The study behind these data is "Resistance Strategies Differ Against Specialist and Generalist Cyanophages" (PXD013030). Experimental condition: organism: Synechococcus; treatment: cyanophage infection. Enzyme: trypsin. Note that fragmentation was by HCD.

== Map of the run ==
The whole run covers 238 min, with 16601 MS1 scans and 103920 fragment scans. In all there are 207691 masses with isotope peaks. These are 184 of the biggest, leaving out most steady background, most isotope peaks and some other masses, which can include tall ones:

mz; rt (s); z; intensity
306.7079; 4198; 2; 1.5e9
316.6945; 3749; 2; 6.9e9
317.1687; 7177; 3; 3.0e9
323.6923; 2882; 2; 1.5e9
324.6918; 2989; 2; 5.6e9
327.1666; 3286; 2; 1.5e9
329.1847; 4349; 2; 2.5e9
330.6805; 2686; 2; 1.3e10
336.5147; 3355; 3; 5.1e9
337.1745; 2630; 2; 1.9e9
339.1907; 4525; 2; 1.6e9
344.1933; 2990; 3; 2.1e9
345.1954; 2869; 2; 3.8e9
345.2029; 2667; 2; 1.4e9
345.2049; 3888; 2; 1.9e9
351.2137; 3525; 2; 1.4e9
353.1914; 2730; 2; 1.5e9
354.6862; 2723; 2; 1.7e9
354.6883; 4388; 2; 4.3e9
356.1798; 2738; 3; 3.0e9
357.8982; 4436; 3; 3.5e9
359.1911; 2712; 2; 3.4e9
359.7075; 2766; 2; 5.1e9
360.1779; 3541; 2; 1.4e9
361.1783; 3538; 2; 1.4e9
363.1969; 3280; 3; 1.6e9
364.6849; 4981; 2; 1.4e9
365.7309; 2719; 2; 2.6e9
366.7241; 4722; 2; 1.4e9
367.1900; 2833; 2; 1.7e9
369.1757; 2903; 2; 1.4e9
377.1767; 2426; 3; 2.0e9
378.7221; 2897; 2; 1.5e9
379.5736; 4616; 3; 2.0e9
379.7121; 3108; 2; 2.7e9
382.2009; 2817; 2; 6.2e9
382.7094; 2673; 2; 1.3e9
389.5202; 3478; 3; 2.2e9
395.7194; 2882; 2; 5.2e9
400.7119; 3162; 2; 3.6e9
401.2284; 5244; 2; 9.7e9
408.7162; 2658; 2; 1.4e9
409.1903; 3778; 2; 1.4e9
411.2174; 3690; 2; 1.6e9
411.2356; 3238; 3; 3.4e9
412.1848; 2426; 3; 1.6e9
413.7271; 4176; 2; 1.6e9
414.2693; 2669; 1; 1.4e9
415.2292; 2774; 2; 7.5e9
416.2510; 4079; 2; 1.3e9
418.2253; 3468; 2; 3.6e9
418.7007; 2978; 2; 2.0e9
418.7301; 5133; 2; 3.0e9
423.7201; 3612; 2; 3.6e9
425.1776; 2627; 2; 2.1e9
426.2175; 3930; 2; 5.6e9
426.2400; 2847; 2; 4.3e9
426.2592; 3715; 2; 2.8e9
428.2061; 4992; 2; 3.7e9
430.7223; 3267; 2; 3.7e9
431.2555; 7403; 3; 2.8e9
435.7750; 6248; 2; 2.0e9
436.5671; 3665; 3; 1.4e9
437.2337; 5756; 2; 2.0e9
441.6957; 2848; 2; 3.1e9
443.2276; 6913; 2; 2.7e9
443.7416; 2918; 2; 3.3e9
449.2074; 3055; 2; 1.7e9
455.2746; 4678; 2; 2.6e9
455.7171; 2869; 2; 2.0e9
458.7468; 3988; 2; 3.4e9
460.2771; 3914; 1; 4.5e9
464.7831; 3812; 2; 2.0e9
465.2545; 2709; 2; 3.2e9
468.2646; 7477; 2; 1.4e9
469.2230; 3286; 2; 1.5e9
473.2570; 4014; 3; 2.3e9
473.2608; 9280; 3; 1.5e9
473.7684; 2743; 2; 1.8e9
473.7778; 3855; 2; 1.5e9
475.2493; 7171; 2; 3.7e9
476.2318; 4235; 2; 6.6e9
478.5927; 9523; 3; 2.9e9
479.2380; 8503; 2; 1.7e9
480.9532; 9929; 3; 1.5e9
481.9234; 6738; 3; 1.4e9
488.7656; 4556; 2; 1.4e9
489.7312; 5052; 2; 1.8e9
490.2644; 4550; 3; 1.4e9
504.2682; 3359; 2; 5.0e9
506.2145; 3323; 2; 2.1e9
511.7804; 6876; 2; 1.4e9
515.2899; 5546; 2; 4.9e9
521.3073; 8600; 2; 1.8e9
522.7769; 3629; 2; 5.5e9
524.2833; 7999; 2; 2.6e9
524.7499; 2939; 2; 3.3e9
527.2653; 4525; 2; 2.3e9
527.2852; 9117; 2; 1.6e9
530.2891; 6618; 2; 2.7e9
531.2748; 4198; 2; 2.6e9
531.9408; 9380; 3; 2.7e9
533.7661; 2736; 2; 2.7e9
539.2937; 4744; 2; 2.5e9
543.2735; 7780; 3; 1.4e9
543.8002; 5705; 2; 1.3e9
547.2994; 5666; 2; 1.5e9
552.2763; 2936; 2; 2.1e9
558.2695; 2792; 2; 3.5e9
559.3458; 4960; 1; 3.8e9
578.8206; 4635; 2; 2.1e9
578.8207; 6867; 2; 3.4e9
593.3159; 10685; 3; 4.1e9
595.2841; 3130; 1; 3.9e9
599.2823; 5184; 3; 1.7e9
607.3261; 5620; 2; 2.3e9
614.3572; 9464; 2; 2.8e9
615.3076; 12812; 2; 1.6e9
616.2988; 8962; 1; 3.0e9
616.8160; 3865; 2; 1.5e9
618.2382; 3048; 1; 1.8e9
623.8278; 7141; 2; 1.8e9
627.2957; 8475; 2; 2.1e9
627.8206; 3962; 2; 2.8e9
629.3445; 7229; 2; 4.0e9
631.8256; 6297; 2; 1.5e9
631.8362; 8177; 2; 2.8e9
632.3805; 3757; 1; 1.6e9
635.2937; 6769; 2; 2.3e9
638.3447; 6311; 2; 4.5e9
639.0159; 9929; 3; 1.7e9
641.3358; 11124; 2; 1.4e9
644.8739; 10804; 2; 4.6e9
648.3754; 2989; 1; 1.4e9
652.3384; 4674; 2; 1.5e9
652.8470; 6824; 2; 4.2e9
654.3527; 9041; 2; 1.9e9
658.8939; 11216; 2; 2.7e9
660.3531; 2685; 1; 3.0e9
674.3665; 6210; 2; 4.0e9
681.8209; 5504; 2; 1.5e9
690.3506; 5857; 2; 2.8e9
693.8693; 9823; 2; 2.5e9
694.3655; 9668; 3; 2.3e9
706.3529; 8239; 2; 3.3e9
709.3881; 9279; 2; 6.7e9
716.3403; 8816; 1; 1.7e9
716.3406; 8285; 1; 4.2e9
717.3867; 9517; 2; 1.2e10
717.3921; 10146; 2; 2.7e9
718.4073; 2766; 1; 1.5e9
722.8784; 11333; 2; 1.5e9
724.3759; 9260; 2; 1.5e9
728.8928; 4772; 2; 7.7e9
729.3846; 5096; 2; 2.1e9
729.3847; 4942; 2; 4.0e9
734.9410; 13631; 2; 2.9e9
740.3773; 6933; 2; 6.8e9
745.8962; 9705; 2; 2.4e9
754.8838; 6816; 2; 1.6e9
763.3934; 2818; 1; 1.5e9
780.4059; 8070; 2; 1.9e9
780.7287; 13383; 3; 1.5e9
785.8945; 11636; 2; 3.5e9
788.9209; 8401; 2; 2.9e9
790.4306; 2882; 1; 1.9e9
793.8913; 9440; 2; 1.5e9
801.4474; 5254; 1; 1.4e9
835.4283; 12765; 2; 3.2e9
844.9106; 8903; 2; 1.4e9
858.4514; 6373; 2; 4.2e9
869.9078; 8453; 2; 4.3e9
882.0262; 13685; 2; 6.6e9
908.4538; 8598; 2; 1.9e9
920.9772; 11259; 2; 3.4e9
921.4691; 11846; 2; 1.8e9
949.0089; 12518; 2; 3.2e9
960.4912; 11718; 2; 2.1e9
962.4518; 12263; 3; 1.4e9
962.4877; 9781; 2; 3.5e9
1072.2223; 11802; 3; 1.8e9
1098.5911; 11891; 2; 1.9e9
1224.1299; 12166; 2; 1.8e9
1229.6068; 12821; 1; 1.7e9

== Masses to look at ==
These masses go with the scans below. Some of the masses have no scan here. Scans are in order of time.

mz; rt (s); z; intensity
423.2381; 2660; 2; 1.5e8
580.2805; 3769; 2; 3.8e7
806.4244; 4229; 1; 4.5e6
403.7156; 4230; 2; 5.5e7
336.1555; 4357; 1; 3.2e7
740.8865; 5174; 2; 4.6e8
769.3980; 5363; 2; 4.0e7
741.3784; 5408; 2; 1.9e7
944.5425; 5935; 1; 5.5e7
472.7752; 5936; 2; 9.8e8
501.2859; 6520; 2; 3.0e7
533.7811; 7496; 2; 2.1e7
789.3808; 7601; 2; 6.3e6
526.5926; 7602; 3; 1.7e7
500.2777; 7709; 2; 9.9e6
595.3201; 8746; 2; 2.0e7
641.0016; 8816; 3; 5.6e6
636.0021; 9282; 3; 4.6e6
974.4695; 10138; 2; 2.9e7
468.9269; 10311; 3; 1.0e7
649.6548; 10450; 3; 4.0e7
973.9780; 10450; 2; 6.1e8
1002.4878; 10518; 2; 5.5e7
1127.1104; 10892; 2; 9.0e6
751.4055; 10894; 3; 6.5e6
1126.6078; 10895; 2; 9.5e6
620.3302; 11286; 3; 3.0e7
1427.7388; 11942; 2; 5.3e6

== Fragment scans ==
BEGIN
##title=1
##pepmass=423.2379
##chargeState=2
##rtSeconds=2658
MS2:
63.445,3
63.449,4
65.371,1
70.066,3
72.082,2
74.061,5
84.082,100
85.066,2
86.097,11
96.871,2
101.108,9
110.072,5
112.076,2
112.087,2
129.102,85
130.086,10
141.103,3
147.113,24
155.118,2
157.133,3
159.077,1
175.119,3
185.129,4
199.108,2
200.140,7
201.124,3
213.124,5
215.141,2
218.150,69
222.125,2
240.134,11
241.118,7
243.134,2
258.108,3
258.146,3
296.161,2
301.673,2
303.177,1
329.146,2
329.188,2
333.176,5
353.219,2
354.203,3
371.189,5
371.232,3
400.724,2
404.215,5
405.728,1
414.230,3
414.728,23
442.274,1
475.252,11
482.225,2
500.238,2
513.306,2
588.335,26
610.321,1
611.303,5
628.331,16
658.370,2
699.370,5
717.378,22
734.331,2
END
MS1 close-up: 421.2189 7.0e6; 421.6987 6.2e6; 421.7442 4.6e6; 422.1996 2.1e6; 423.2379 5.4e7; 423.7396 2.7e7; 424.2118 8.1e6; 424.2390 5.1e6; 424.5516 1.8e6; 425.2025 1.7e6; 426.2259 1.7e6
Leading candidate: KELAADAK
Est. probability: 0.90
Peak identities:
- immonium K-NH3, 84.08
- y1-H2O, 129.10
- y2, 218.15
- y6, 588.34
- y1, 147.11
- parent-NH3^2, 414.73
- y7, 717.38
- b6, 628.33
- b2-H2O, 240.13
- y5, 475.25
- immonium L/I, 86.10
- y1-NH3, 130.09
- a1, 101.11
- b2-NH3, 241.12
- y2-H2O, 200.14
- b7, 699.37
- b6-NH3, 611.30
- y4, 404.22
- y3, 333.18
- b4-NH3^2, 213.12
- internal-LA, 185.13
- b2, 258.15
- internal-LA-CO, 157.13
- internal-AAD, 258.11
- b3, 371.23
- b3-NH3, 354.20
- y2-NH3, 201.12
- internal-EL, 243.13
- internal-AADA, 329.15
- b5, 513.31
- b3-H2O, 353.22
- internal-EL-CO, 215.14
- b6-H2O, 610.32

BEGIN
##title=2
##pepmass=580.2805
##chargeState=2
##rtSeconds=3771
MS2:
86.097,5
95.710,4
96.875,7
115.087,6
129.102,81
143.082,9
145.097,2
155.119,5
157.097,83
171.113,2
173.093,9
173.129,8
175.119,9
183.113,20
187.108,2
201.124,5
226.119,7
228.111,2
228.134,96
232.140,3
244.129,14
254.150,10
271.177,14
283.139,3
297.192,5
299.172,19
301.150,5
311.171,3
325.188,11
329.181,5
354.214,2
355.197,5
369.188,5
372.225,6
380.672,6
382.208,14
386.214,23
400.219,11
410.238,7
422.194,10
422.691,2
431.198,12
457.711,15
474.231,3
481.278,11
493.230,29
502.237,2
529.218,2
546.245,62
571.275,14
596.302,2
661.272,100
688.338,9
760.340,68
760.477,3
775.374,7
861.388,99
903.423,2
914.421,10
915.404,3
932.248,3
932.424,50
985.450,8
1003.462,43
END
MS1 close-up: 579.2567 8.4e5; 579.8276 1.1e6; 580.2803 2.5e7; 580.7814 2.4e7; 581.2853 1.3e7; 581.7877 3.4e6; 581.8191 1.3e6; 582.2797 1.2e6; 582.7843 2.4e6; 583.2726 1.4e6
Leading candidate: GVAATVDC[+57.0215]PNR
Est. probability: 0.99
Peak identities:
- y5, 661.27
- y7, 861.39
- b3, 228.13
- b2, 157.10
- a2, 129.10
- y6, 760.34
- y4, 546.25
- y8, 932.42
- y9, 1003.46
- y9-H2O^2, 493.23
- y3, 386.21
- internal-TV-H2O, 183.11
- b4, 299.17
- y8-H2O^2, 457.71
- a4, 271.18
- b5-H2O, 382.21
- internal-AAT, 244.13
- parent-H2O^2, 571.28
- y7^2, 431.20
- b6-H2O, 481.28
- b5, 400.22
- y8-H2O, 914.42
- y7-H2O^2, 422.19
- internal-AT, 173.09
- internal-AA, 143.08
- y1, 175.12
- b10, 985.45
- internal-TV-CO, 173.13
- internal-AAT-H2O, 226.12
- a5, 372.23
- y6^2, 380.67
- internal-AA-CO, 115.09
- internal-TV, 201.12
- y3-NH3, 369.19
- y8-NH3, 915.40
- y4-NH3, 529.22
- y9^2, 502.24
- b7-H2O, 596.30
- internal-AT-CO, 145.10
- internal-VA, 171.11

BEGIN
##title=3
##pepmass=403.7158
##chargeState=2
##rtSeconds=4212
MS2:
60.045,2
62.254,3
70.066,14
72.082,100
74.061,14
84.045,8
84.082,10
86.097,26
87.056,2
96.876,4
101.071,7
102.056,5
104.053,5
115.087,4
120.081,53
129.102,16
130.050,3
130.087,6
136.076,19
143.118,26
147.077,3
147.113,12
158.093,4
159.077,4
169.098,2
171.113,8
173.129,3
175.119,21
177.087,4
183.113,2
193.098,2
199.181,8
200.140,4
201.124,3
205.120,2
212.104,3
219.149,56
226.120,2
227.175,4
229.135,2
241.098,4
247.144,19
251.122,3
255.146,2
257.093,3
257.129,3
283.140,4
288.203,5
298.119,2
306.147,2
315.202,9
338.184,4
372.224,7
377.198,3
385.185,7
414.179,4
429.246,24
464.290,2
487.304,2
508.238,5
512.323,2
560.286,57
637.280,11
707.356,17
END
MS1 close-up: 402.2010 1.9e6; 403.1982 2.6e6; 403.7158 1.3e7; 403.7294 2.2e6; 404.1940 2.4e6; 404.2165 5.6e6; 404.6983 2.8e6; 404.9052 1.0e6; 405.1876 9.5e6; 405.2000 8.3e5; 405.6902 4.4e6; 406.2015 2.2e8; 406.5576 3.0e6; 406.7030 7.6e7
Leading candidate: VFMGGPAK
Est. probability: 0.99
Peak identities:
- immonium V, 72.08
- y6, 560.29
- a2, 219.15
- immonium F, 120.08
- y5, 429.25
- b2, 247.14
- y7, 707.36
- y1-H2O, 129.10
- immonium P, 70.07
- y1, 147.11
- immonium K-NH3, 84.08
- y3, 315.20
- y4, 372.22
- y1-NH3, 130.09
- immonium M, 104.05
- y2-H2O, 200.14
- internal-GGPA, 283.14
- y2-NH3, 201.12
- internal-GGP, 212.10
- internal-PA, 169.10
- internal-GPA, 226.12
- b2-H2O, 229.14

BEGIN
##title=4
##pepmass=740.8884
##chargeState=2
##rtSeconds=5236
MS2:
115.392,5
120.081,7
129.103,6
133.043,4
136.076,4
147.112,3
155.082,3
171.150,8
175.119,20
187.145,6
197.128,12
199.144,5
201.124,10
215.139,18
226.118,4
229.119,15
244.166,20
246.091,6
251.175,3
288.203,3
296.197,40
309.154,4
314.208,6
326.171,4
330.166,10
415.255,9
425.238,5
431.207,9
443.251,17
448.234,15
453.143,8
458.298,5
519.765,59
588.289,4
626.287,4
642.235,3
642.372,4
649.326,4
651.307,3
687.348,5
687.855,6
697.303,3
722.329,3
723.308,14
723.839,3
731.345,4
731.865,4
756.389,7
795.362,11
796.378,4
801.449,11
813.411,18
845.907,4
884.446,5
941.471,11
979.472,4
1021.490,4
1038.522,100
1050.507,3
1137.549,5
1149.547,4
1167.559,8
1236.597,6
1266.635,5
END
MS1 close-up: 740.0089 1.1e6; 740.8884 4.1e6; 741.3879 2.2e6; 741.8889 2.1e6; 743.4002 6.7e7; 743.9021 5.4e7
Leading candidate: LTVEPGAGPANTEPK
Est. probability: 0.99
Peak identities:
- y11, 1038.52
- y11^2, 519.77
- b3-H2O, 296.20
- y2, 244.17
- y8, 813.41
- b2, 215.14
- b4, 443.25
- internal-VE, 229.12
- b2-H2O, 197.13
- y10, 941.47
- internal-TVE, 330.17
- internal-TV, 201.12
- a4, 415.26
- y12, 1167.56
- y7, 756.39
- a2, 187.15
- y1-H2O, 129.10
- b3, 314.21
- b4-H2O, 425.24
- y9, 884.45
- y13, 1266.64
- y12-H2O, 1149.55
- y11-NH3, 1021.49
- y8-NH3, 796.38
- internal-PGA, 226.12
- internal-VEP, 326.17
- y1, 147.11
- internal-PG, 155.08

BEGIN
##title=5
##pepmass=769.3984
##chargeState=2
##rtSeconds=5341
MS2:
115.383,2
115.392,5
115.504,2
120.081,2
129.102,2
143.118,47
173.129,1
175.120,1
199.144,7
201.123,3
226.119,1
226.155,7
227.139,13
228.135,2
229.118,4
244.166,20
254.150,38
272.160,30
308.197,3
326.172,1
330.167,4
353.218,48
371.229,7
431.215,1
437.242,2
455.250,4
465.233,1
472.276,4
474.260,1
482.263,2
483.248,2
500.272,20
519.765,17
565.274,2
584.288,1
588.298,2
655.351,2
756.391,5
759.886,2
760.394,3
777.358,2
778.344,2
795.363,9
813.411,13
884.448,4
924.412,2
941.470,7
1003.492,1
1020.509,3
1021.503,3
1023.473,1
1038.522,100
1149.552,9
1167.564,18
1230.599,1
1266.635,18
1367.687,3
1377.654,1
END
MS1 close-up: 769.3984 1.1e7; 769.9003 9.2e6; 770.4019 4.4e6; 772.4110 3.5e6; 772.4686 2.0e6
Relative to scan 4, this peptide measures about 57.02 Da heavier. The peaks in common include scan 4's y7, y8, y9, y10, y11, y11^2, y12 and y13. Shifted by that mass: scan 4's b2 to 272.16, b3 to 371.23, b4 to 500.27.
Leading candidate: [+57.0215]-LTVEPGAGPANTEPK
Est. probability: 0.80
Next best: anything else (prob. 0.20)
Peak identities:
- y11, 1038.52
- b3-H2O, 353.22
- a1, 143.12
- b2-H2O, 254.15
- b2, 272.16
- b4, 500.27
- y2, 244.17
- y12, 1167.56
- y13, 1266.64
- y11^2, 519.77
- y2-NH3, 227.14
- y8, 813.41
- y12-H2O, 1149.55
- y10, 941.47
- b3, 371.23
- y2-H2O, 226.16
- y7, 756.39
- a4, 472.28
- internal-TVE, 330.17
- y9, 884.45
- internal-VE, 229.12
- y11-NH3, 1021.50
- parent-H2O^2, 760.39
- y14, 1367.69
- internal-TV, 201.12
- y11-H2O, 1020.51
- b4-H2O, 482.26
- y5, 588.30
- y1-H2O, 129.10
- internal-TV-CO, 173.13
- y12^2, 584.29
- internal-VEP, 326.17
- y4, 474.26
- internal-PGA, 226.12

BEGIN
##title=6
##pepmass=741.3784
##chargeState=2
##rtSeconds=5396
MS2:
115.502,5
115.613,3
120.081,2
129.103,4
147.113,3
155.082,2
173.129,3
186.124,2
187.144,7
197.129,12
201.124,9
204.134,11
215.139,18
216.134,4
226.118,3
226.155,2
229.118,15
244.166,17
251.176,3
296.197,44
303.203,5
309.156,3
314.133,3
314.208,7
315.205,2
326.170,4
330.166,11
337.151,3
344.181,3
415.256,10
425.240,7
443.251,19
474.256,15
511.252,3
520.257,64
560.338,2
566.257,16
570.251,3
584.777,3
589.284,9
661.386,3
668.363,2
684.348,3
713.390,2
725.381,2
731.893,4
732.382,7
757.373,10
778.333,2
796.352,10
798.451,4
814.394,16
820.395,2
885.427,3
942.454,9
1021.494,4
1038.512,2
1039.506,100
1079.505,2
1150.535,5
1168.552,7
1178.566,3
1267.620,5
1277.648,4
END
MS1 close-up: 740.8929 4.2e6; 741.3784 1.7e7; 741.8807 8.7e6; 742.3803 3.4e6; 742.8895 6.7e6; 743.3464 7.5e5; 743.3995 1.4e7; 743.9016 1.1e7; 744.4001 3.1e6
Against scan 4, the neutral mass is about 0.98 Da heavier. Recurring here: that scan's b2, b3, b4, y1 and y2. Shifted by that mass: that scan's y7 to 757.37, y8 to 814.39, y9 to 885.43, y10 to 942.45, y11 to 1039.51.
Leading candidate: LTVEPGAGPAN[+0.9840]TEPK
Est. probability: 0.99
Peak identities:
- y11, 1039.51
- y11^2, 520.26
- b3-H2O, 296.20
- b4, 443.25
- b2, 215.14
- y2, 244.17
- y8, 814.39
- y4, 474.26
- internal-VE, 229.12
- b2-H2O, 197.13
- internal-TVE, 330.17
- a4, 415.26
- y7, 757.37
- y5, 589.28
- internal-TV, 201.12
- y10, 942.45
- b4-H2O, 425.24
- b3, 314.21
- y12, 1168.55
- a2, 187.14
- y12-H2O, 1150.54
- y13, 1267.62
- y1-H2O, 129.10
- y11-H2O, 1021.49
- internal-VEP, 326.17
- internal-TV-CO, 173.13
- y9, 885.43
- y1, 147.11
- internal-PGA, 226.12
- y11-H2O^2, 511.25
- y12^2, 584.78
- b7, 668.36
- internal-PG, 155.08
- y2-H2O, 226.16
- b8, 725.38

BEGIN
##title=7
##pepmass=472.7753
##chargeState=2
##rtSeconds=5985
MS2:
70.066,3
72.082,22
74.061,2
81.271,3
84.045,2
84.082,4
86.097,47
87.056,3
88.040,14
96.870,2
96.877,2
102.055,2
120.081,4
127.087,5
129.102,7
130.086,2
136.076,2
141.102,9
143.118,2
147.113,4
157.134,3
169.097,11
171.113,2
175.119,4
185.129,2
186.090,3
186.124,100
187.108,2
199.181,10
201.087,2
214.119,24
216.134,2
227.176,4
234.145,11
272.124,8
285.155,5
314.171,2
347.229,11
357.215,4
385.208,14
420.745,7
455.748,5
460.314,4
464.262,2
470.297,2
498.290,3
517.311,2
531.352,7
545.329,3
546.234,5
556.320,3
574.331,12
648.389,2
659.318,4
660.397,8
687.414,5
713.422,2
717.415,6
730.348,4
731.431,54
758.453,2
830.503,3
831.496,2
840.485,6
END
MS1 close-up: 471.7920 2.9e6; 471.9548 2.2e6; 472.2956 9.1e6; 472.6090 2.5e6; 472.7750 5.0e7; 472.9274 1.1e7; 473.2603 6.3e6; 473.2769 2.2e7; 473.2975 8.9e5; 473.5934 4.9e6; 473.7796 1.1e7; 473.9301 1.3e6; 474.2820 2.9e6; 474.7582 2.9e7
Leading candidate: NVAEAIISK
Est. probability: 0.99
Peak identities:
- a2, 186.12
- y7, 731.43
- immonium L/I, 86.10
- b2, 214.12
- immonium V, 72.08
- internal-AEAI, 385.21
- y3, 347.23
- y2, 234.15
- internal-II-CO, 199.18
- y6, 660.40
- internal-AEA, 272.12
- y1-H2O, 129.10
- y5, 531.35
- b3, 285.16
- internal-II, 227.18
- y7-H2O^2, 357.22
- y4, 460.31
- immonium K-NH3, 84.08
- y1, 147.11
- a1, 87.06
- y8, 830.50
- internal-AI-CO, 157.13
- internal-VA-CO, 143.12
- y7-H2O, 713.42
- internal-AE, 201.09
- immonium E, 102.06
- y1-NH3, 130.09
- internal-AI, 185.13
- internal-VA, 171.11
- immonium E-H2O, 84.05
- internal-EAI, 314.17
- parent-NH3^2, 464.26
- y2-H2O, 216.13
Likely interfering peptide: KEQC[+57.0215]LALGTQLR, 3+, precursor 472.93. Ions: y1 175.12, y4 517.31, b4 546.23, y5 574.33, b5 659.32, y6 687.41, y7 758.45

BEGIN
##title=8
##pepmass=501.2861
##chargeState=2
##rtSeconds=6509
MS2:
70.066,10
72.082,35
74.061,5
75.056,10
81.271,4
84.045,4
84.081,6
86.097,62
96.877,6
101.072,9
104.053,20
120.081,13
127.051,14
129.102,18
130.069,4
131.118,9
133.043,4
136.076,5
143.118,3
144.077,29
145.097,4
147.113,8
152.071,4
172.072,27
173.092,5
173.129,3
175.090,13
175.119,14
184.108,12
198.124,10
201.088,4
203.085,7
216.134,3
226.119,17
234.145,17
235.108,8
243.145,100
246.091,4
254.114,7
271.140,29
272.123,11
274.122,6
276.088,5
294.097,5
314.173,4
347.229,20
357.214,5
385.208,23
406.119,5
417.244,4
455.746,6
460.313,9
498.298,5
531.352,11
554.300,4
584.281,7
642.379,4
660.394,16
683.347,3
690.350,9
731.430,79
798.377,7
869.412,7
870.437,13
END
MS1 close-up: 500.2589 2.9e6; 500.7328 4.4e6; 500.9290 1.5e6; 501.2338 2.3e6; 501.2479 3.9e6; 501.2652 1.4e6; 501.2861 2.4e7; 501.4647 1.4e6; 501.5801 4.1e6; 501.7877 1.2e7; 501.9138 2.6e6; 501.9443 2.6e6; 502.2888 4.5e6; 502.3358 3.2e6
Relative to scan 7, this peptide measures about 57.02 Da heavier. The peaks in common include that scan's y1, y2, y3, y4, y5, y6 and y7. Shifted by that mass: that scan's b2 to 271.14.
Leading candidate: [+57.0215]-NVAEAIISK
Est. probability: 0.85
Next best: anything else (prob. 0.15)
Peak identities:
- a2, 243.15
- y7, 731.43
- immonium L/I, 86.10
- immonium V, 72.08
- a1, 144.08
- b2, 271.14
- b1, 172.07
- internal-AEAI, 385.21
- y3, 347.23
- y1-H2O, 129.10
- y2, 234.15
- y6, 660.39
- y5, 531.35
- internal-AEA, 272.12
- y4, 460.31
- y1, 147.11
- b2-NH3, 254.11
- immonium K-NH3, 84.08
- y7-H2O^2, 357.21
- internal-AE-CO, 173.09
- internal-EAI, 314.17
- internal-AE, 201.09
- immonium E-H2O, 84.05
- y6-H2O, 642.38
- y2-H2O, 216.13

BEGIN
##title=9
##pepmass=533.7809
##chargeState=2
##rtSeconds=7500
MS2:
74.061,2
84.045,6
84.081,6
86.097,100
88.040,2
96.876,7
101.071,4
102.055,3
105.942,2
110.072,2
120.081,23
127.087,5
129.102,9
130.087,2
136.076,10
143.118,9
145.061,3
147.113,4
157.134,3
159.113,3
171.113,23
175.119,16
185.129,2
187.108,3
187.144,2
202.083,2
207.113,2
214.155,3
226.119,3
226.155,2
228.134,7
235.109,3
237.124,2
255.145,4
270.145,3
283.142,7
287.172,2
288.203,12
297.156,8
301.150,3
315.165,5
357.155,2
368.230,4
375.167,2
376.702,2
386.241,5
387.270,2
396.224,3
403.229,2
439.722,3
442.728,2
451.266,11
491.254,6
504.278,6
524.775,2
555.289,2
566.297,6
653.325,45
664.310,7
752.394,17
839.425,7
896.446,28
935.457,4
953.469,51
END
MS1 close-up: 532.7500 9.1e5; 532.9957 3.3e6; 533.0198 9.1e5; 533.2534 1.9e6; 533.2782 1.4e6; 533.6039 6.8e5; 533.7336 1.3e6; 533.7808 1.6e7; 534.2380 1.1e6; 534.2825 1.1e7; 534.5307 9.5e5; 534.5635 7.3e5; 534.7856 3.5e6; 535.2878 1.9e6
Leading candidate: LGGSVSDYIR
Est. probability: 0.99
Peak identities:
- immonium L/I, 86.10
- y9, 953.47
- y5, 653.33
- y8, 896.45
- b2, 171.11
- y6, 752.39
- y1, 175.12
- y2, 288.20
- y3, 451.27
- immonium Y, 136.08
- a2, 143.12
- b4-H2O, 297.16
- y7, 839.43
- b3, 228.13
- y4, 566.30
- b4, 315.17
- y9-H2O, 935.46
- internal-SV, 187.11
- internal-GS, 145.06
- internal-GGSV, 301.15
- internal-SV-CO, 159.11
- y8-H2O^2, 439.72
- b5-H2O, 396.22
- parent-H2O^2, 524.78
- immonium D, 88.04
- a4, 287.17
- internal-GGS, 202.08
- y6^2, 376.70

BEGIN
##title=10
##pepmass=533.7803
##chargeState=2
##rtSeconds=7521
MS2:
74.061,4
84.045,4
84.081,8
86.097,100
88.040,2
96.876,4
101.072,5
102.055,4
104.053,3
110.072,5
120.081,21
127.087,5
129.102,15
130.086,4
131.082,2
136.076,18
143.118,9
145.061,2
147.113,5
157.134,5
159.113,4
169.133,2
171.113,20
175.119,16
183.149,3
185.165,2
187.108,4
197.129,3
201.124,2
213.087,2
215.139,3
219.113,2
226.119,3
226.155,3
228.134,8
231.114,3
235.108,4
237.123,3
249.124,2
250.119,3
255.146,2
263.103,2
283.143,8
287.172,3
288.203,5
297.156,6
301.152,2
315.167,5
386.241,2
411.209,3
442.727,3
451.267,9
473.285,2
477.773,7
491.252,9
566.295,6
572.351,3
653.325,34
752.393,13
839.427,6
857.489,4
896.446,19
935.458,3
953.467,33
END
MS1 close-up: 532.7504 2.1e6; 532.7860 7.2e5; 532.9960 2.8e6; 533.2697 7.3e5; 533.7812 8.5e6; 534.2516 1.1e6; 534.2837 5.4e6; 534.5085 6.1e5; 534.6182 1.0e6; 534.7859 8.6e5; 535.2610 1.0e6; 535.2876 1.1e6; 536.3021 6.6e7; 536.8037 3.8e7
The same precursor as scan 9 and at about the same time. Shared peaks include that scan's y2, y3, y4, y5, y6, y7, y8 and y9.
Leading candidate: LGGSVSDYIR
Est. probability: 0.99
Peak identities:
- immonium L/I, 86.10
- y5, 653.33
- y9, 953.47
- b2, 171.11
- y8, 896.45
- immonium Y, 136.08
- y1, 175.12
- y6, 752.39
- a2, 143.12
- y3, 451.27
- b3, 228.13
- b4-H2O, 297.16
- y7, 839.43
- y4, 566.30
- y2, 288.20
- b4, 315.17
- internal-SV-CO, 159.11
- internal-SV, 187.11
- y7-H2O^2, 411.21
- y9-H2O, 935.46
- a4, 287.17
- internal-GGSV, 301.15
- internal-GS, 145.06
- immonium D, 88.04

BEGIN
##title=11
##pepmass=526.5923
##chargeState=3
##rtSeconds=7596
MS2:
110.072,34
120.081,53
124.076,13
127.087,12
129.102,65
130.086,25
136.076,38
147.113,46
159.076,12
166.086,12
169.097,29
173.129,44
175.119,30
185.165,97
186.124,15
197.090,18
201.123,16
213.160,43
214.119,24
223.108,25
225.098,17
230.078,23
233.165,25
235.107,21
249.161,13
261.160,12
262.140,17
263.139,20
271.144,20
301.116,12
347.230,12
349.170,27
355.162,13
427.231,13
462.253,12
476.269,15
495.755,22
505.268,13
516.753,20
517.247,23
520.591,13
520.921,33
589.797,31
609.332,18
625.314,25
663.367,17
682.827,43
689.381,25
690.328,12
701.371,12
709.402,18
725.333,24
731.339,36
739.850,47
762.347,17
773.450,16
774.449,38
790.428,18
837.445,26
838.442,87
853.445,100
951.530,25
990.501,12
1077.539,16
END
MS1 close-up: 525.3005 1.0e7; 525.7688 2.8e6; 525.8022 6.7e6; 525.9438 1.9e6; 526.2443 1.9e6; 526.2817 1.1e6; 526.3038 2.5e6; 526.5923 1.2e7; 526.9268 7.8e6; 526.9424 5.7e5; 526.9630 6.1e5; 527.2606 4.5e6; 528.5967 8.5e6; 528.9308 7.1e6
Leading candidate: VNDATSHPFFLSDK
Est. probability: 0.99
Peak identities:
- y7, 853.45
- y1-H2O, 129.10
- immonium F, 120.08
- y13^2, 739.85
- y1, 147.11
- internal-LS-CO, 173.13
- y12^2, 682.83
- y13-NH3^2, 731.34
- immonium H, 110.07
- parent-NH3^3, 520.92
- y10^2, 589.80
- y3, 349.17
- y11^2, 625.31
- internal-FL-CO, 233.17
- y1-NH3, 130.09
- b2, 214.12
- internal-ND, 230.08
- y8^2, 495.76
- b2-NH3, 197.09
- y5, 609.33
- internal-SH, 225.10
- y2, 262.14
- internal-LS, 201.12
- y9, 1077.54
- a2, 186.12
- parent-H2O^3, 520.59
- y7^2, 427.23
- internal-NDA, 301.12
- y4, 462.25
- y3-H2O^2, 166.09
- y8, 990.50
- internal-FL, 261.16

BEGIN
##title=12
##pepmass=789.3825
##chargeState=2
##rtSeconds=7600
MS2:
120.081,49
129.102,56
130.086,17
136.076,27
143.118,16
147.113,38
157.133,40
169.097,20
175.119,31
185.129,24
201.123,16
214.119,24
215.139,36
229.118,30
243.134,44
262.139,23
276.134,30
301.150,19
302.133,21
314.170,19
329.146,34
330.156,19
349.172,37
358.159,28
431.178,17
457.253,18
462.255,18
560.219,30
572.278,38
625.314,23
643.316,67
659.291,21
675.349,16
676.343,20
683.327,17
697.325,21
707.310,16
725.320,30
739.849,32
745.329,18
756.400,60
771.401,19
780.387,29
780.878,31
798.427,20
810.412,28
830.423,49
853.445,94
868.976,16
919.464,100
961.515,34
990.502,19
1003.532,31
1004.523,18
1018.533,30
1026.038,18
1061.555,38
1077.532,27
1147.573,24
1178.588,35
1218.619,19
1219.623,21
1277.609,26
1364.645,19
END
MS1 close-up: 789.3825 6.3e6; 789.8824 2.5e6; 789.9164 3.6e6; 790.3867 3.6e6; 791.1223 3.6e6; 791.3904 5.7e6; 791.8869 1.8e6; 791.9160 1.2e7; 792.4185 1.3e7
Same neutral mass as scan 11, in a different charge state and at about the same time. The peaks in common include scan 11's y2, y3, y4, y7, y8, y9, y11^2 and y13^2.
Leading candidate: VNDATSHPFFLSDK
Est. probability: 0.99
Peak identities:
- y7, 853.45
- y6, 756.40
- y1-H2O, 129.10
- immonium F, 120.08
- y1, 147.11
- y3, 349.17
- y10, 1178.59
- b3, 329.15
- y13^2, 739.85
- parent-NH3^2, 780.88
- b7, 725.32
- y9, 1077.53
- b2, 214.12
- y11^2, 625.31
- y2, 262.14
- a7, 697.33
- a3, 301.15
- y12, 1364.65
- y8, 990.50
- y4, 462.26
- y1-NH3, 130.09
- b7-H2O, 707.31

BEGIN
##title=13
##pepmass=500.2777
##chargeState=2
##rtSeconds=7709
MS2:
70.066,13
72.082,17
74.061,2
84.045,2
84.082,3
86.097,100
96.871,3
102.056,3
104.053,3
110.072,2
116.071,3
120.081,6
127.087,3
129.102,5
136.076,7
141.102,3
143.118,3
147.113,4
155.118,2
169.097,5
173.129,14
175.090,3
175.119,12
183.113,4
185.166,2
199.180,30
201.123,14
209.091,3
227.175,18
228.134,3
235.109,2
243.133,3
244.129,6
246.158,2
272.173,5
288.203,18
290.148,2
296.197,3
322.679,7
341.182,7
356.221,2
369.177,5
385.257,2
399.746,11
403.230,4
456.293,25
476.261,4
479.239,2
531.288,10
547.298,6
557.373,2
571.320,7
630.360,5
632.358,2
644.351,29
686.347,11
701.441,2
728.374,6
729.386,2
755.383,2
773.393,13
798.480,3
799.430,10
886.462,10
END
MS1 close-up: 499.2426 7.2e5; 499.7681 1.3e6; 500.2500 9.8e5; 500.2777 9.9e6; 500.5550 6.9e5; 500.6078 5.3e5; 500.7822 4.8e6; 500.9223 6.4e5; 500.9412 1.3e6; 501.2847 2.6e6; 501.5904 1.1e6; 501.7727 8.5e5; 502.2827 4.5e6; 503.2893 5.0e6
Leading candidate: LSLDDPALR
Est. probability: 0.99
Peak identities:
- immonium L/I, 86.10
- y4, 456.29
- y2, 288.20
- a2, 173.13
- b2, 201.12
- immonium P, 70.07
- y1, 175.12
- y6, 686.35
- y7, 799.43
- y8, 886.46
- y5, 571.32
- internal-PA, 169.10
- b2-H2O, 183.11
- internal-PA-CO, 141.10
- b3-H2O, 296.20
Likely interfering peptide: LIEPAGFRP, 2+, precursor 500.29. Ions: y1 116.07, b2 227.18, y2 272.17, b3 356.22, y4 476.26, y5 547.30, y6 644.35, y7 773.39

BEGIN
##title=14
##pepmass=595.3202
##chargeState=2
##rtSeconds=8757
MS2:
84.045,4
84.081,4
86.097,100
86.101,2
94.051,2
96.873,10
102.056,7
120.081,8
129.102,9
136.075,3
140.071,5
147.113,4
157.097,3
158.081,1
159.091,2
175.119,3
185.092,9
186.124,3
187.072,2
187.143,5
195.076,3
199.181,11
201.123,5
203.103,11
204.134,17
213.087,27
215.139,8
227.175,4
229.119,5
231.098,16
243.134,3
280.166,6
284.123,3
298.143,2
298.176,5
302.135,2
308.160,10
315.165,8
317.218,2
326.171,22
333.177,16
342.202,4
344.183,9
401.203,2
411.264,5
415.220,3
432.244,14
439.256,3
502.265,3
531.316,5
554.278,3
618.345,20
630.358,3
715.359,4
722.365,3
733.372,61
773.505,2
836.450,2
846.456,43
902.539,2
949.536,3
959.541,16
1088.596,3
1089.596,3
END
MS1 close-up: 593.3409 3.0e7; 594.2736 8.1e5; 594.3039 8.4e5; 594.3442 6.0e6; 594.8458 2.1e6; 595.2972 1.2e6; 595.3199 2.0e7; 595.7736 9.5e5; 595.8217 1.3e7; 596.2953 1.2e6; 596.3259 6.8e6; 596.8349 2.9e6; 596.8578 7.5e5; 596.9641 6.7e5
Leading candidate: ETIIDSVVEGK
Est. probability: 0.99
Peak identities:
- immonium L/I, 86.10
- y7, 733.37
- y8, 846.46
- b2-H2O, 213.09
- b3-H2O, 326.17
- y6, 618.35
- y2, 204.13
- y3, 333.18
- b2, 231.10
- y9, 959.54
- y4, 432.24
- a2, 203.10
- internal-II-CO, 199.18
- b3, 344.18
- y1-H2O, 129.10
- y3-H2O, 315.17
- internal-TI, 215.14
- a1, 102.06
- internal-TI-CO, 187.14
- y5, 531.32
- internal-ID, 229.12
- internal-ID-CO, 201.12
- y1, 147.11
- y7-H2O, 715.36
- immonium E-H2O, 84.05
- internal-II, 227.18
- immonium K-NH3, 84.08
- internal-IID, 342.20
- b4-H2O, 439.26
- b5-H2O, 554.28
- y2-H2O, 186.12
- internal-DSV-H2O, 284.12
- y4-NH3, 415.22
- internal-DSV, 302.14
- internal-EG, 187.07
- internal-DSVV, 401.20

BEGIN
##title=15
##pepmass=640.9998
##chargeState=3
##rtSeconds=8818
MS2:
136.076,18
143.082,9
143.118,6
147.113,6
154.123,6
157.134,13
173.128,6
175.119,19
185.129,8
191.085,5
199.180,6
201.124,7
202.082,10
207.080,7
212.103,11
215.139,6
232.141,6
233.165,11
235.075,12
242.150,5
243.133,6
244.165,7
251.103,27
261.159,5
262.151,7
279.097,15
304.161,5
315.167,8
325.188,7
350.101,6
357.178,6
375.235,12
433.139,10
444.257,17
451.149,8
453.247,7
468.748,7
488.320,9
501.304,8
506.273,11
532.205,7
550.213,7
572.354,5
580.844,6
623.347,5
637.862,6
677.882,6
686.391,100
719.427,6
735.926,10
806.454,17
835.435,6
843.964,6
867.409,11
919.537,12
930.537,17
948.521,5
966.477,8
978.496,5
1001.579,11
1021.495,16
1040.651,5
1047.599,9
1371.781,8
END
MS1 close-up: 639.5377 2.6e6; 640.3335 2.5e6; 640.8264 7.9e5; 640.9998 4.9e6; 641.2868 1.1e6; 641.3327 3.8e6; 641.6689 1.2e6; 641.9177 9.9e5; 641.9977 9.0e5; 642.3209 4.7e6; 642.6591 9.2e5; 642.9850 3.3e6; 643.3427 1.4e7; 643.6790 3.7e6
Leading candidate: M[+15.9949]SDTVPNLQLSFKPATR
Est. probability: 0.99
Peak identities:
- y12^2, 686.39
- y1, 175.12
- y4, 444.26
- y7, 806.45
- y8, 919.54
- b2, 235.08
- internal-PN, 212.10
- b4-H2O, 433.14
- y13^2, 735.93
- y9, 1047.60
- y12, 1371.78
- b4, 451.15
- internal-PNL, 325.19
- b5-H2O, 532.21
- internal-PNLQ, 453.25
- internal-TV, 201.12
- a2, 207.08
- b5, 550.21
- b3, 350.10
- y15^2, 843.96
- y11^2, 637.86
- internal-TV-CO, 173.13
- y10^2, 580.84
- y12-NH3^2, 677.88
- y6, 719.43
- internal-LQ, 242.15
- y5, 572.35

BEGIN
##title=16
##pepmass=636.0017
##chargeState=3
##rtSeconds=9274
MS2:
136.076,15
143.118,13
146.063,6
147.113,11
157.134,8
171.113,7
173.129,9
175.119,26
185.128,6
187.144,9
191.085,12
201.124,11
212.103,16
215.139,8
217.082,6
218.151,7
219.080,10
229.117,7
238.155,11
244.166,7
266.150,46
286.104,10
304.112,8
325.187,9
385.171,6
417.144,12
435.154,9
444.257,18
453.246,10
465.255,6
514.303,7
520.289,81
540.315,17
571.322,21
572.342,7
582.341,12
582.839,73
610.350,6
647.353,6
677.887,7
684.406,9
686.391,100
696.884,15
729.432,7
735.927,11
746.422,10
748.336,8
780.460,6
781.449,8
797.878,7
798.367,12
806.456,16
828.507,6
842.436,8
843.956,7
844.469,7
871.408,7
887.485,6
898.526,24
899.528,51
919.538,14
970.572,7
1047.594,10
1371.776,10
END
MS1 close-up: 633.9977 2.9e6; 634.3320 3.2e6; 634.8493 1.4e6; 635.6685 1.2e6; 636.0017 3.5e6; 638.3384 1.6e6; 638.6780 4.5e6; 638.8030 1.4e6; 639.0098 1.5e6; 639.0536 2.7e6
Leading candidate: MSDTVPNLQLSFKPATR isolated at M+1
Est. probability: 0.99
Peak identities:
- y12^2, 686.39
- y1, 175.12
- y4, 444.26
- y7, 806.46
- y8, 919.54
- a2, 191.09
- b4-H2O, 417.14
- y13^2, 735.93
- internal-SDT-H2O, 286.10
- b2, 219.08
- y9, 1047.59
- y12, 1371.78
- internal-PNLQ, 453.25
- internal-PNL, 325.19
- b4, 435.15
- internal-SDT, 304.11
- y15^2, 843.96
- y16^2, 887.49

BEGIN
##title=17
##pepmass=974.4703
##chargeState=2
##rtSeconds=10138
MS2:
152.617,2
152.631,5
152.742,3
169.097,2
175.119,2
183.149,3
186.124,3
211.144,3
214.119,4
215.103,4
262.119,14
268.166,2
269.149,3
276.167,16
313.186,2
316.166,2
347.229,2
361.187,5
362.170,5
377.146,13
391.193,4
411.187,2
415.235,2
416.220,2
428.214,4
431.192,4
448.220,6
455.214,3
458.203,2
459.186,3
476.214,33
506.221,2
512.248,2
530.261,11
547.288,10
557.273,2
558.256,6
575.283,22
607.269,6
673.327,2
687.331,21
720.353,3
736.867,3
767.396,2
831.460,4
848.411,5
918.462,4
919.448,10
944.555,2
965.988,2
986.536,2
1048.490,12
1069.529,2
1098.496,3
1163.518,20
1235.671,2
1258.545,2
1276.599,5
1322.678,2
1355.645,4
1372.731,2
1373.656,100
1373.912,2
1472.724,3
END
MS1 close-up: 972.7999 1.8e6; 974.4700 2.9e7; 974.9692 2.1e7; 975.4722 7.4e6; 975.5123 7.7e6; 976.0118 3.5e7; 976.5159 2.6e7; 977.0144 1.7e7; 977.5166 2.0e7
Leading candidate: VDFNVPLN[+0.9840]EAGAITDDTR
Est. probability: 0.99
Peak identities:
- y13, 1373.66
- b4, 476.21
- b5, 575.28
- y13^2, 687.33
- y11, 1163.52
- y2, 276.17
- internal-FN, 262.12
- internal-DFN, 377.15
- y10, 1048.49
- y9, 919.45
- a5, 547.29
- a4, 448.22
- b5-NH3, 558.26
- y5, 607.27
- internal-FNV, 361.19
- y8, 848.41
- y12, 1276.60
- b3, 362.17
- y3, 391.19
- y13-H2O, 1355.65
- internal-NV, 214.12
- b2, 215.10
- b4-NH3, 459.19
- internal-PL, 211.14
- internal-NV-CO, 186.12
- internal-PL-CO, 183.15
- internal-PLN[+0.9840]E, 455.21
- y14, 1472.72
- y6, 720.35
- y14^2, 736.87
- y1, 175.12
- b4-H2O, 458.20
- b5-H2O, 557.27
- y4, 506.22
- internal-AGAI, 313.19

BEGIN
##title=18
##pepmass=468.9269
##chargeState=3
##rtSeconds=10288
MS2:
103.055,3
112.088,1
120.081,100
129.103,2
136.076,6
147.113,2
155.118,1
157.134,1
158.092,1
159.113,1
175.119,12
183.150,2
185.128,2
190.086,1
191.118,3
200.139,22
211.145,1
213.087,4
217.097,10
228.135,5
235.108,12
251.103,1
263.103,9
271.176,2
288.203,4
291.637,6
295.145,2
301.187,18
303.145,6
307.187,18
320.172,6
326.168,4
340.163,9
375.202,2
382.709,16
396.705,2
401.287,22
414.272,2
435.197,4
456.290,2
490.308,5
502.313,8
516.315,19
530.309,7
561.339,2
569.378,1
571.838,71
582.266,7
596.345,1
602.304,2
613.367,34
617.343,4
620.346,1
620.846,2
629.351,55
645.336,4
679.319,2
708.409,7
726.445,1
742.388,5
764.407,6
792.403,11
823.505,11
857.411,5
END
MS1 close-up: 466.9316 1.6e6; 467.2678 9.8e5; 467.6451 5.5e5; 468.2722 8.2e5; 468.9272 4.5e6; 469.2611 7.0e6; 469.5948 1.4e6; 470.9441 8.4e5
Leading candidate: FDYRPLPDLLR
Est. probability: 0.99
Peak identities:
- immonium F, 120.08
- y9^2, 571.84
- y10^2, 629.35
- y5, 613.37
- y3, 401.29
- y4, 516.32
- y5^2, 307.19
- a2, 235.11
- y1, 175.12
- b6, 792.40
- y7, 823.51
- b5^2, 340.16
- b2, 263.10
- internal-YRPL, 530.31
- b4, 582.27
- internal-YR, 320.17
- immonium Y, 136.08
- b4^2, 291.64
- a6, 764.41
- y8^2, 490.31
- y2, 288.20
- internal-PD, 213.09
- internal-DYR, 435.20
- b5, 679.32
- internal-PL-CO, 183.15
- y2-NH3, 271.18
- b6^2, 396.71
- y5-NH3, 596.35
- immonium R-NH3, 112.09
- y10-H2O^2, 620.35
- internal-PL, 211.15
- y1-NH3, 158.09
- y6, 726.45

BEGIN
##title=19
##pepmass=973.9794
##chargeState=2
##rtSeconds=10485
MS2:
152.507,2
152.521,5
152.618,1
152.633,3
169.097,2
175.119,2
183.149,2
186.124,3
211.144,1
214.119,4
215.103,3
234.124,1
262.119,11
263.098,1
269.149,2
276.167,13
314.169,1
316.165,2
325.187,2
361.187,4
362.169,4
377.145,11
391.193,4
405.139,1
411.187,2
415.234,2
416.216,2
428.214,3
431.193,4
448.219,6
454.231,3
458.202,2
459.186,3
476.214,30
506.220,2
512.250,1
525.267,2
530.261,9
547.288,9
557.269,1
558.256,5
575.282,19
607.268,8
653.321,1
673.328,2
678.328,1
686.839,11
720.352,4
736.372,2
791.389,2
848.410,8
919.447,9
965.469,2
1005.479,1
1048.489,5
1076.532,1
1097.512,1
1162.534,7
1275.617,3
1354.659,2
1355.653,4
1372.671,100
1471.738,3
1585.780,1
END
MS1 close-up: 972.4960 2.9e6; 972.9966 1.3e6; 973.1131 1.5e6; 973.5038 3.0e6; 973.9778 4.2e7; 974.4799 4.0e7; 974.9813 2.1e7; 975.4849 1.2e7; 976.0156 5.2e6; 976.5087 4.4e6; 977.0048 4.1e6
Compared with scan 17, this peptide measures about 0.98 Da lighter. Recurring here: scan 17's y2, y3, y4, y5, y6, y8, y9 and y10. Shifted by that mass, divided by the ion's charge: that scan's y11 to 1162.53, y12 to 1275.62, y13 to 1372.67, y13^2 to 686.84, y14 to 1471.74.
Leading candidate: VDFNVPLNEAGAITDDTR
Est. probability: 0.99
Peak identities:
- y13, 1372.67
- b4, 476.21
- b5, 575.28
- y2, 276.17
- internal-FN, 262.12
- y13^2, 686.84
- internal-DFN, 377.15
- a5, 547.29
- y9, 919.45
- y8, 848.41
- y5, 607.27
- y11, 1162.53
- a4, 448.22
- y10, 1048.49
- b5-NH3, 558.26
- y6, 720.35
- internal-FNV, 361.19
- b3, 362.17
- internal-NV, 214.12
- y3, 391.19
- y13-NH3, 1355.65
- internal-LNEA, 428.21
- b4-NH3, 459.19
- b2, 215.10
- y12, 1275.62
- y14, 1471.74
- internal-NV-CO, 186.12
- internal-PLNE, 454.23
- internal-PLN, 325.19
- y14^2, 736.37
- b4-H2O, 458.20
- y13-H2O, 1354.66
- y7, 791.39
- y4, 506.22
- y1, 175.12
- internal-PL-CO, 183.15
- parent-NH3^2, 965.47
- internal-PLNEA, 525.27
- y13-NH3^2, 678.33
- internal-FN-CO, 234.12
- internal-PL, 211.14
- y15, 1585.78
- b5-H2O, 557.27

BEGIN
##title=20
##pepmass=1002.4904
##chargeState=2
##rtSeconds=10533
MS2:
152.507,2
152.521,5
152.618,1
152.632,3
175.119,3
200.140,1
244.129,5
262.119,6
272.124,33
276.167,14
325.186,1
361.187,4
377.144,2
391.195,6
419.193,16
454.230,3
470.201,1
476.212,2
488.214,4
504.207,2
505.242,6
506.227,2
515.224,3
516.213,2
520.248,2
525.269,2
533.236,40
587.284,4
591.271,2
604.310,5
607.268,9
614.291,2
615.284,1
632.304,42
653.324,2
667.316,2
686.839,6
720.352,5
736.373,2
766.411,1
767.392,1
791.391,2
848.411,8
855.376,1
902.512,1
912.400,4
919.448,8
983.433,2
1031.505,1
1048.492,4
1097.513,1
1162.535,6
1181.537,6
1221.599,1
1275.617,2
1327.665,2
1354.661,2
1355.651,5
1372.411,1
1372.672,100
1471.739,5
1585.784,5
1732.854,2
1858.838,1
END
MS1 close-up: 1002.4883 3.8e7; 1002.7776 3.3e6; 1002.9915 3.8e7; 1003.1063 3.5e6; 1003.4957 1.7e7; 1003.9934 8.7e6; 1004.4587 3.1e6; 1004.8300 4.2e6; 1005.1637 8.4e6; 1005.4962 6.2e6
Relative to scan 19, the neutral mass is about 57.02 Da heavier. Shared peaks include scan 19's y10, y11, y12, y13, y13^2, y14, y14^2 and y15. Shifted by that mass: that scan's b2 to 272.12, b3 to 419.19, b4 to 533.24, b5 to 632.30.
Leading candidate: [+57.0215]-VDFNVPLNEAGAITDDTR
Est. probability: 0.60
Next best: VD[+57.0215]FNVPLNEAGAITDDTR (prob. 0.10); anything else (prob. 0.30)
The site of the modification is ambiguous.
Peak identities (first sequence):
- y13, 1372.67
- b5, 632.30
- b4, 533.24
- b2, 272.12
- b3, 419.19
- y2, 276.17
- y5, 607.27
- y9, 919.45
- y8, 848.41
- y3, 391.20
- internal-FN, 262.12
- y13^2, 686.84
- y11, 1162.54
- a4, 505.24
- y14, 1471.74
- y15, 1585.78
- a5, 604.31
- y13-NH3, 1355.65
- a2, 244.13
- y6, 720.35
- internal-FNV, 361.19
- y4-H2O, 488.21
- y10, 1048.49
- internal-PLNE, 454.23
- y1, 175.12
- b4-H2O, 515.22
- y12, 1275.62
- b5-H2O, 614.29
- internal-PLNEA, 525.27
- y13-H2O, 1354.66
- y7, 791.39
- internal-DFNV, 476.21
- internal-DFN, 377.14
- y16, 1732.85
- b4-NH3, 516.21
- y14^2, 736.37
- internal-PLN, 325.19
- b5-NH3, 615.28

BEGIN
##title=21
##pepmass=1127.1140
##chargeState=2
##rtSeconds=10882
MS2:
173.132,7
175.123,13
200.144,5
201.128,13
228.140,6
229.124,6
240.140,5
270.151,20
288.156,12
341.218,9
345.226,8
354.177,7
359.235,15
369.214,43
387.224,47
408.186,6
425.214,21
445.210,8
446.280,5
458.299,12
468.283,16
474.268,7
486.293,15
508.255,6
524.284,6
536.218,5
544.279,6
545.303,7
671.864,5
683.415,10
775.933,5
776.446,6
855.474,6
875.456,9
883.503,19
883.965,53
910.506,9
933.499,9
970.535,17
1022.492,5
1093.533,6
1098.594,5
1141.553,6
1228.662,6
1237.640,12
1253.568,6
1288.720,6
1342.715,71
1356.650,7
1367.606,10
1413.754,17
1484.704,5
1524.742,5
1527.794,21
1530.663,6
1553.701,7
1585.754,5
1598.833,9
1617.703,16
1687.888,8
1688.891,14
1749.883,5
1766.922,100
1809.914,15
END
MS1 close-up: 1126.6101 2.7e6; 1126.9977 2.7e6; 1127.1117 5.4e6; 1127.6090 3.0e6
Leading candidate: VTSVVPAANAPFQSPQLADALR isolated at M+1
Est. probability: 0.99
Peak identities:
- y17, 1766.92
- y12, 1342.72
- y17^2, 883.97
- b4, 387.22
- b4-H2O, 369.21
- y14, 1527.79
- internal-PAANA, 425.21
- y8, 883.50
- y13, 1413.75
- y9, 970.54
- b5-H2O, 468.28
- b5, 486.29
- b3, 288.16
- a5, 458.30
- b10, 910.51
- y17-NH3^2, 875.46
- y15, 1598.83
- y18^2, 933.50
- internal-PAAN, 354.18
- y5, 545.30
- y4, 474.27
- y10, 1098.59
- y17-NH3, 1749.88
- y12^2, 671.86

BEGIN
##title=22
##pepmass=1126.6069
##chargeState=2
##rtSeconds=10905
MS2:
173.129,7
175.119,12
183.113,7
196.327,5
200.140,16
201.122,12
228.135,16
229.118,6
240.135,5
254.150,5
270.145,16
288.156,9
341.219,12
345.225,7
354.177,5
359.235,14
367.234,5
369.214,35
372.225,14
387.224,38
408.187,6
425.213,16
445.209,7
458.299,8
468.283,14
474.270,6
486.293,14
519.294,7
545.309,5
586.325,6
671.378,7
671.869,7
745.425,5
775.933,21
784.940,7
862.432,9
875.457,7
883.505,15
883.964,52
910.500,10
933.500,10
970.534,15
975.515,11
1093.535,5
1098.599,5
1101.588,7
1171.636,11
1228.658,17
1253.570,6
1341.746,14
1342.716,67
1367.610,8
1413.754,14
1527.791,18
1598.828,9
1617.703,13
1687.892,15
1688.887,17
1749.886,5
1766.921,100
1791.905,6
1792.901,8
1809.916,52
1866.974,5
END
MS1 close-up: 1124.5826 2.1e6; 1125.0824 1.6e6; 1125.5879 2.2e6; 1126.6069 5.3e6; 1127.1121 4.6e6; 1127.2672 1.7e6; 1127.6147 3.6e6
Leading candidate: VTSVVPAANAPFQSPQLADALR
Est. probability: 0.99
Peak identities:
- y17, 1766.92
- y12, 1342.72
- y17^2, 883.96
- b4, 387.22
- b4-H2O, 369.21
- y14, 1527.79
- internal-PAANA, 425.21
- b3-H2O, 270.15
- y9, 970.53
- y8, 883.51
- y13, 1413.75
- b5, 486.29
- b5-H2O, 468.28
- y1, 175.12
- b2, 201.12
- b10, 910.50
- y18^2, 933.50
- b3, 288.16
- y15, 1598.83
- a5, 458.30
- a2, 173.13
- y12^2, 671.87
- y17-NH3^2, 875.46
- b2-H2O, 183.11
- y4, 474.27
- internal-PAAN, 354.18
- y17-NH3, 1749.89
- internal-PAA, 240.14
- internal-VVPA, 367.23
- y5, 545.31
- y10, 1098.60

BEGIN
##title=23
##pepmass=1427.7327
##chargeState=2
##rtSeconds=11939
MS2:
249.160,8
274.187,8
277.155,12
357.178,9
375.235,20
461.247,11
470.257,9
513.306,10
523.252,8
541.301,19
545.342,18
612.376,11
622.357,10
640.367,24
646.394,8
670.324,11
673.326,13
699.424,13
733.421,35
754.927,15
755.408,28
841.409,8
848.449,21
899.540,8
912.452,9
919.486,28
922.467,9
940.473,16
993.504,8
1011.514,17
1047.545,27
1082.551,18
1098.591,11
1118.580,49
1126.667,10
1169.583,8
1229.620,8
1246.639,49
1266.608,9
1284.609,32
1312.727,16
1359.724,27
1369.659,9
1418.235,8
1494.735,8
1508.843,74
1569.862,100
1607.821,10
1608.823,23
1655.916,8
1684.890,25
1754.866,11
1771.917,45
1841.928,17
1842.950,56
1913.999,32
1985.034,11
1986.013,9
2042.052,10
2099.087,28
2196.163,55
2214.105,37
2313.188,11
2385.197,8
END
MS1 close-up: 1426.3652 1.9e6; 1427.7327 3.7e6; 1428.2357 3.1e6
Leading candidate: GLGELAVDGGAAASDPLLQAQADSTGLTVR isolated at M+1
Est. probability: 0.99
Peak identities:
- y15, 1569.86
- y18, 1842.95
- y12, 1246.64
- y11, 1118.58
- y17, 1771.92
- y23, 2214.11
- y7, 733.42
- y19, 1914.00
- b15, 1284.61
- y9, 919.49
- y22, 2099.09
- y13, 1359.72
- y10, 1047.55
- y16, 1684.89
- b7, 640.37
- b18+i, 1608.82
- y8, 848.45
- y3, 375.24
- b6, 541.30
- y5, 545.34
- b13, 1082.55
- b12, 1011.51
- b11, 940.47
- y20, 1985.03
- y24, 2313.19
- a7, 612.38
- b18, 1607.82
- b7-H2O, 622.36
- y21, 2042.05
- a6, 513.31
- b11-H2O, 922.47
- b5, 470.26
- b4, 357.18
- b15-H2O, 1266.61
- y6, 646.39
- b14, 1169.58
- parent-H2O^2, 1418.24
- b17, 1494.74
- y2, 274.19
- y12-NH3, 1229.62
- b12-H2O, 993.50

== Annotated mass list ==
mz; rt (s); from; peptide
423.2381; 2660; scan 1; KELAADAK
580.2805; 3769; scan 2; GVAATVDC[+57.0215]PNR
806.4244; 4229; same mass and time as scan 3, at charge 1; VFMGGPAK
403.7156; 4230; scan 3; VFMGGPAK
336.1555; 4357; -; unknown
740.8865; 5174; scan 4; LTVEPGAGPANTEPK
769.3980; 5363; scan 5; [+57.0215]-LTVEPGAGPANTEPK (uncertain)
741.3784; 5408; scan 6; LTVEPGAGPAN[+0.9840]TEPK
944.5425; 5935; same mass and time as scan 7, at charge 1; NVAEAIISK
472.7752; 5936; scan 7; NVAEAIISK
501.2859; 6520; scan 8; [+57.0215]-NVAEAIISK
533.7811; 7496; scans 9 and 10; LGGSVSDYIR
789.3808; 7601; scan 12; VNDATSHPFFLSDK
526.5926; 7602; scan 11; VNDATSHPFFLSDK
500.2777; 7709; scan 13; LSLDDPALR
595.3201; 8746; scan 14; ETIIDSVVEGK
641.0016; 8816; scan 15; M[+15.9949]SDTVPNLQLSFKPATR
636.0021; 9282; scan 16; MSDTVPNLQLSFKPATR isolated at M+1
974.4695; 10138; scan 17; VDFNVPLN[+0.9840]EAGAITDDTR
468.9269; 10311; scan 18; FDYRPLPDLLR
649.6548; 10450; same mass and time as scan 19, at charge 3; VDFNVPLNEAGAITDDTR
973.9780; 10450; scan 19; VDFNVPLNEAGAITDDTR
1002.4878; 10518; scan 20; [+57.0215]-VDFNVPLNEAGAITDDTR (uncertain)
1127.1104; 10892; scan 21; VTSVVPAANAPFQSPQLADALR isolated at M+1
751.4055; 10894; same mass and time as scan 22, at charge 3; VTSVVPAANAPFQSPQLADALR
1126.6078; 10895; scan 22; VTSVVPAANAPFQSPQLADALR
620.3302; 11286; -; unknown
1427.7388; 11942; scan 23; GLGELAVDGGAAASDPLLQAQADSTGLTVR isolated at M+1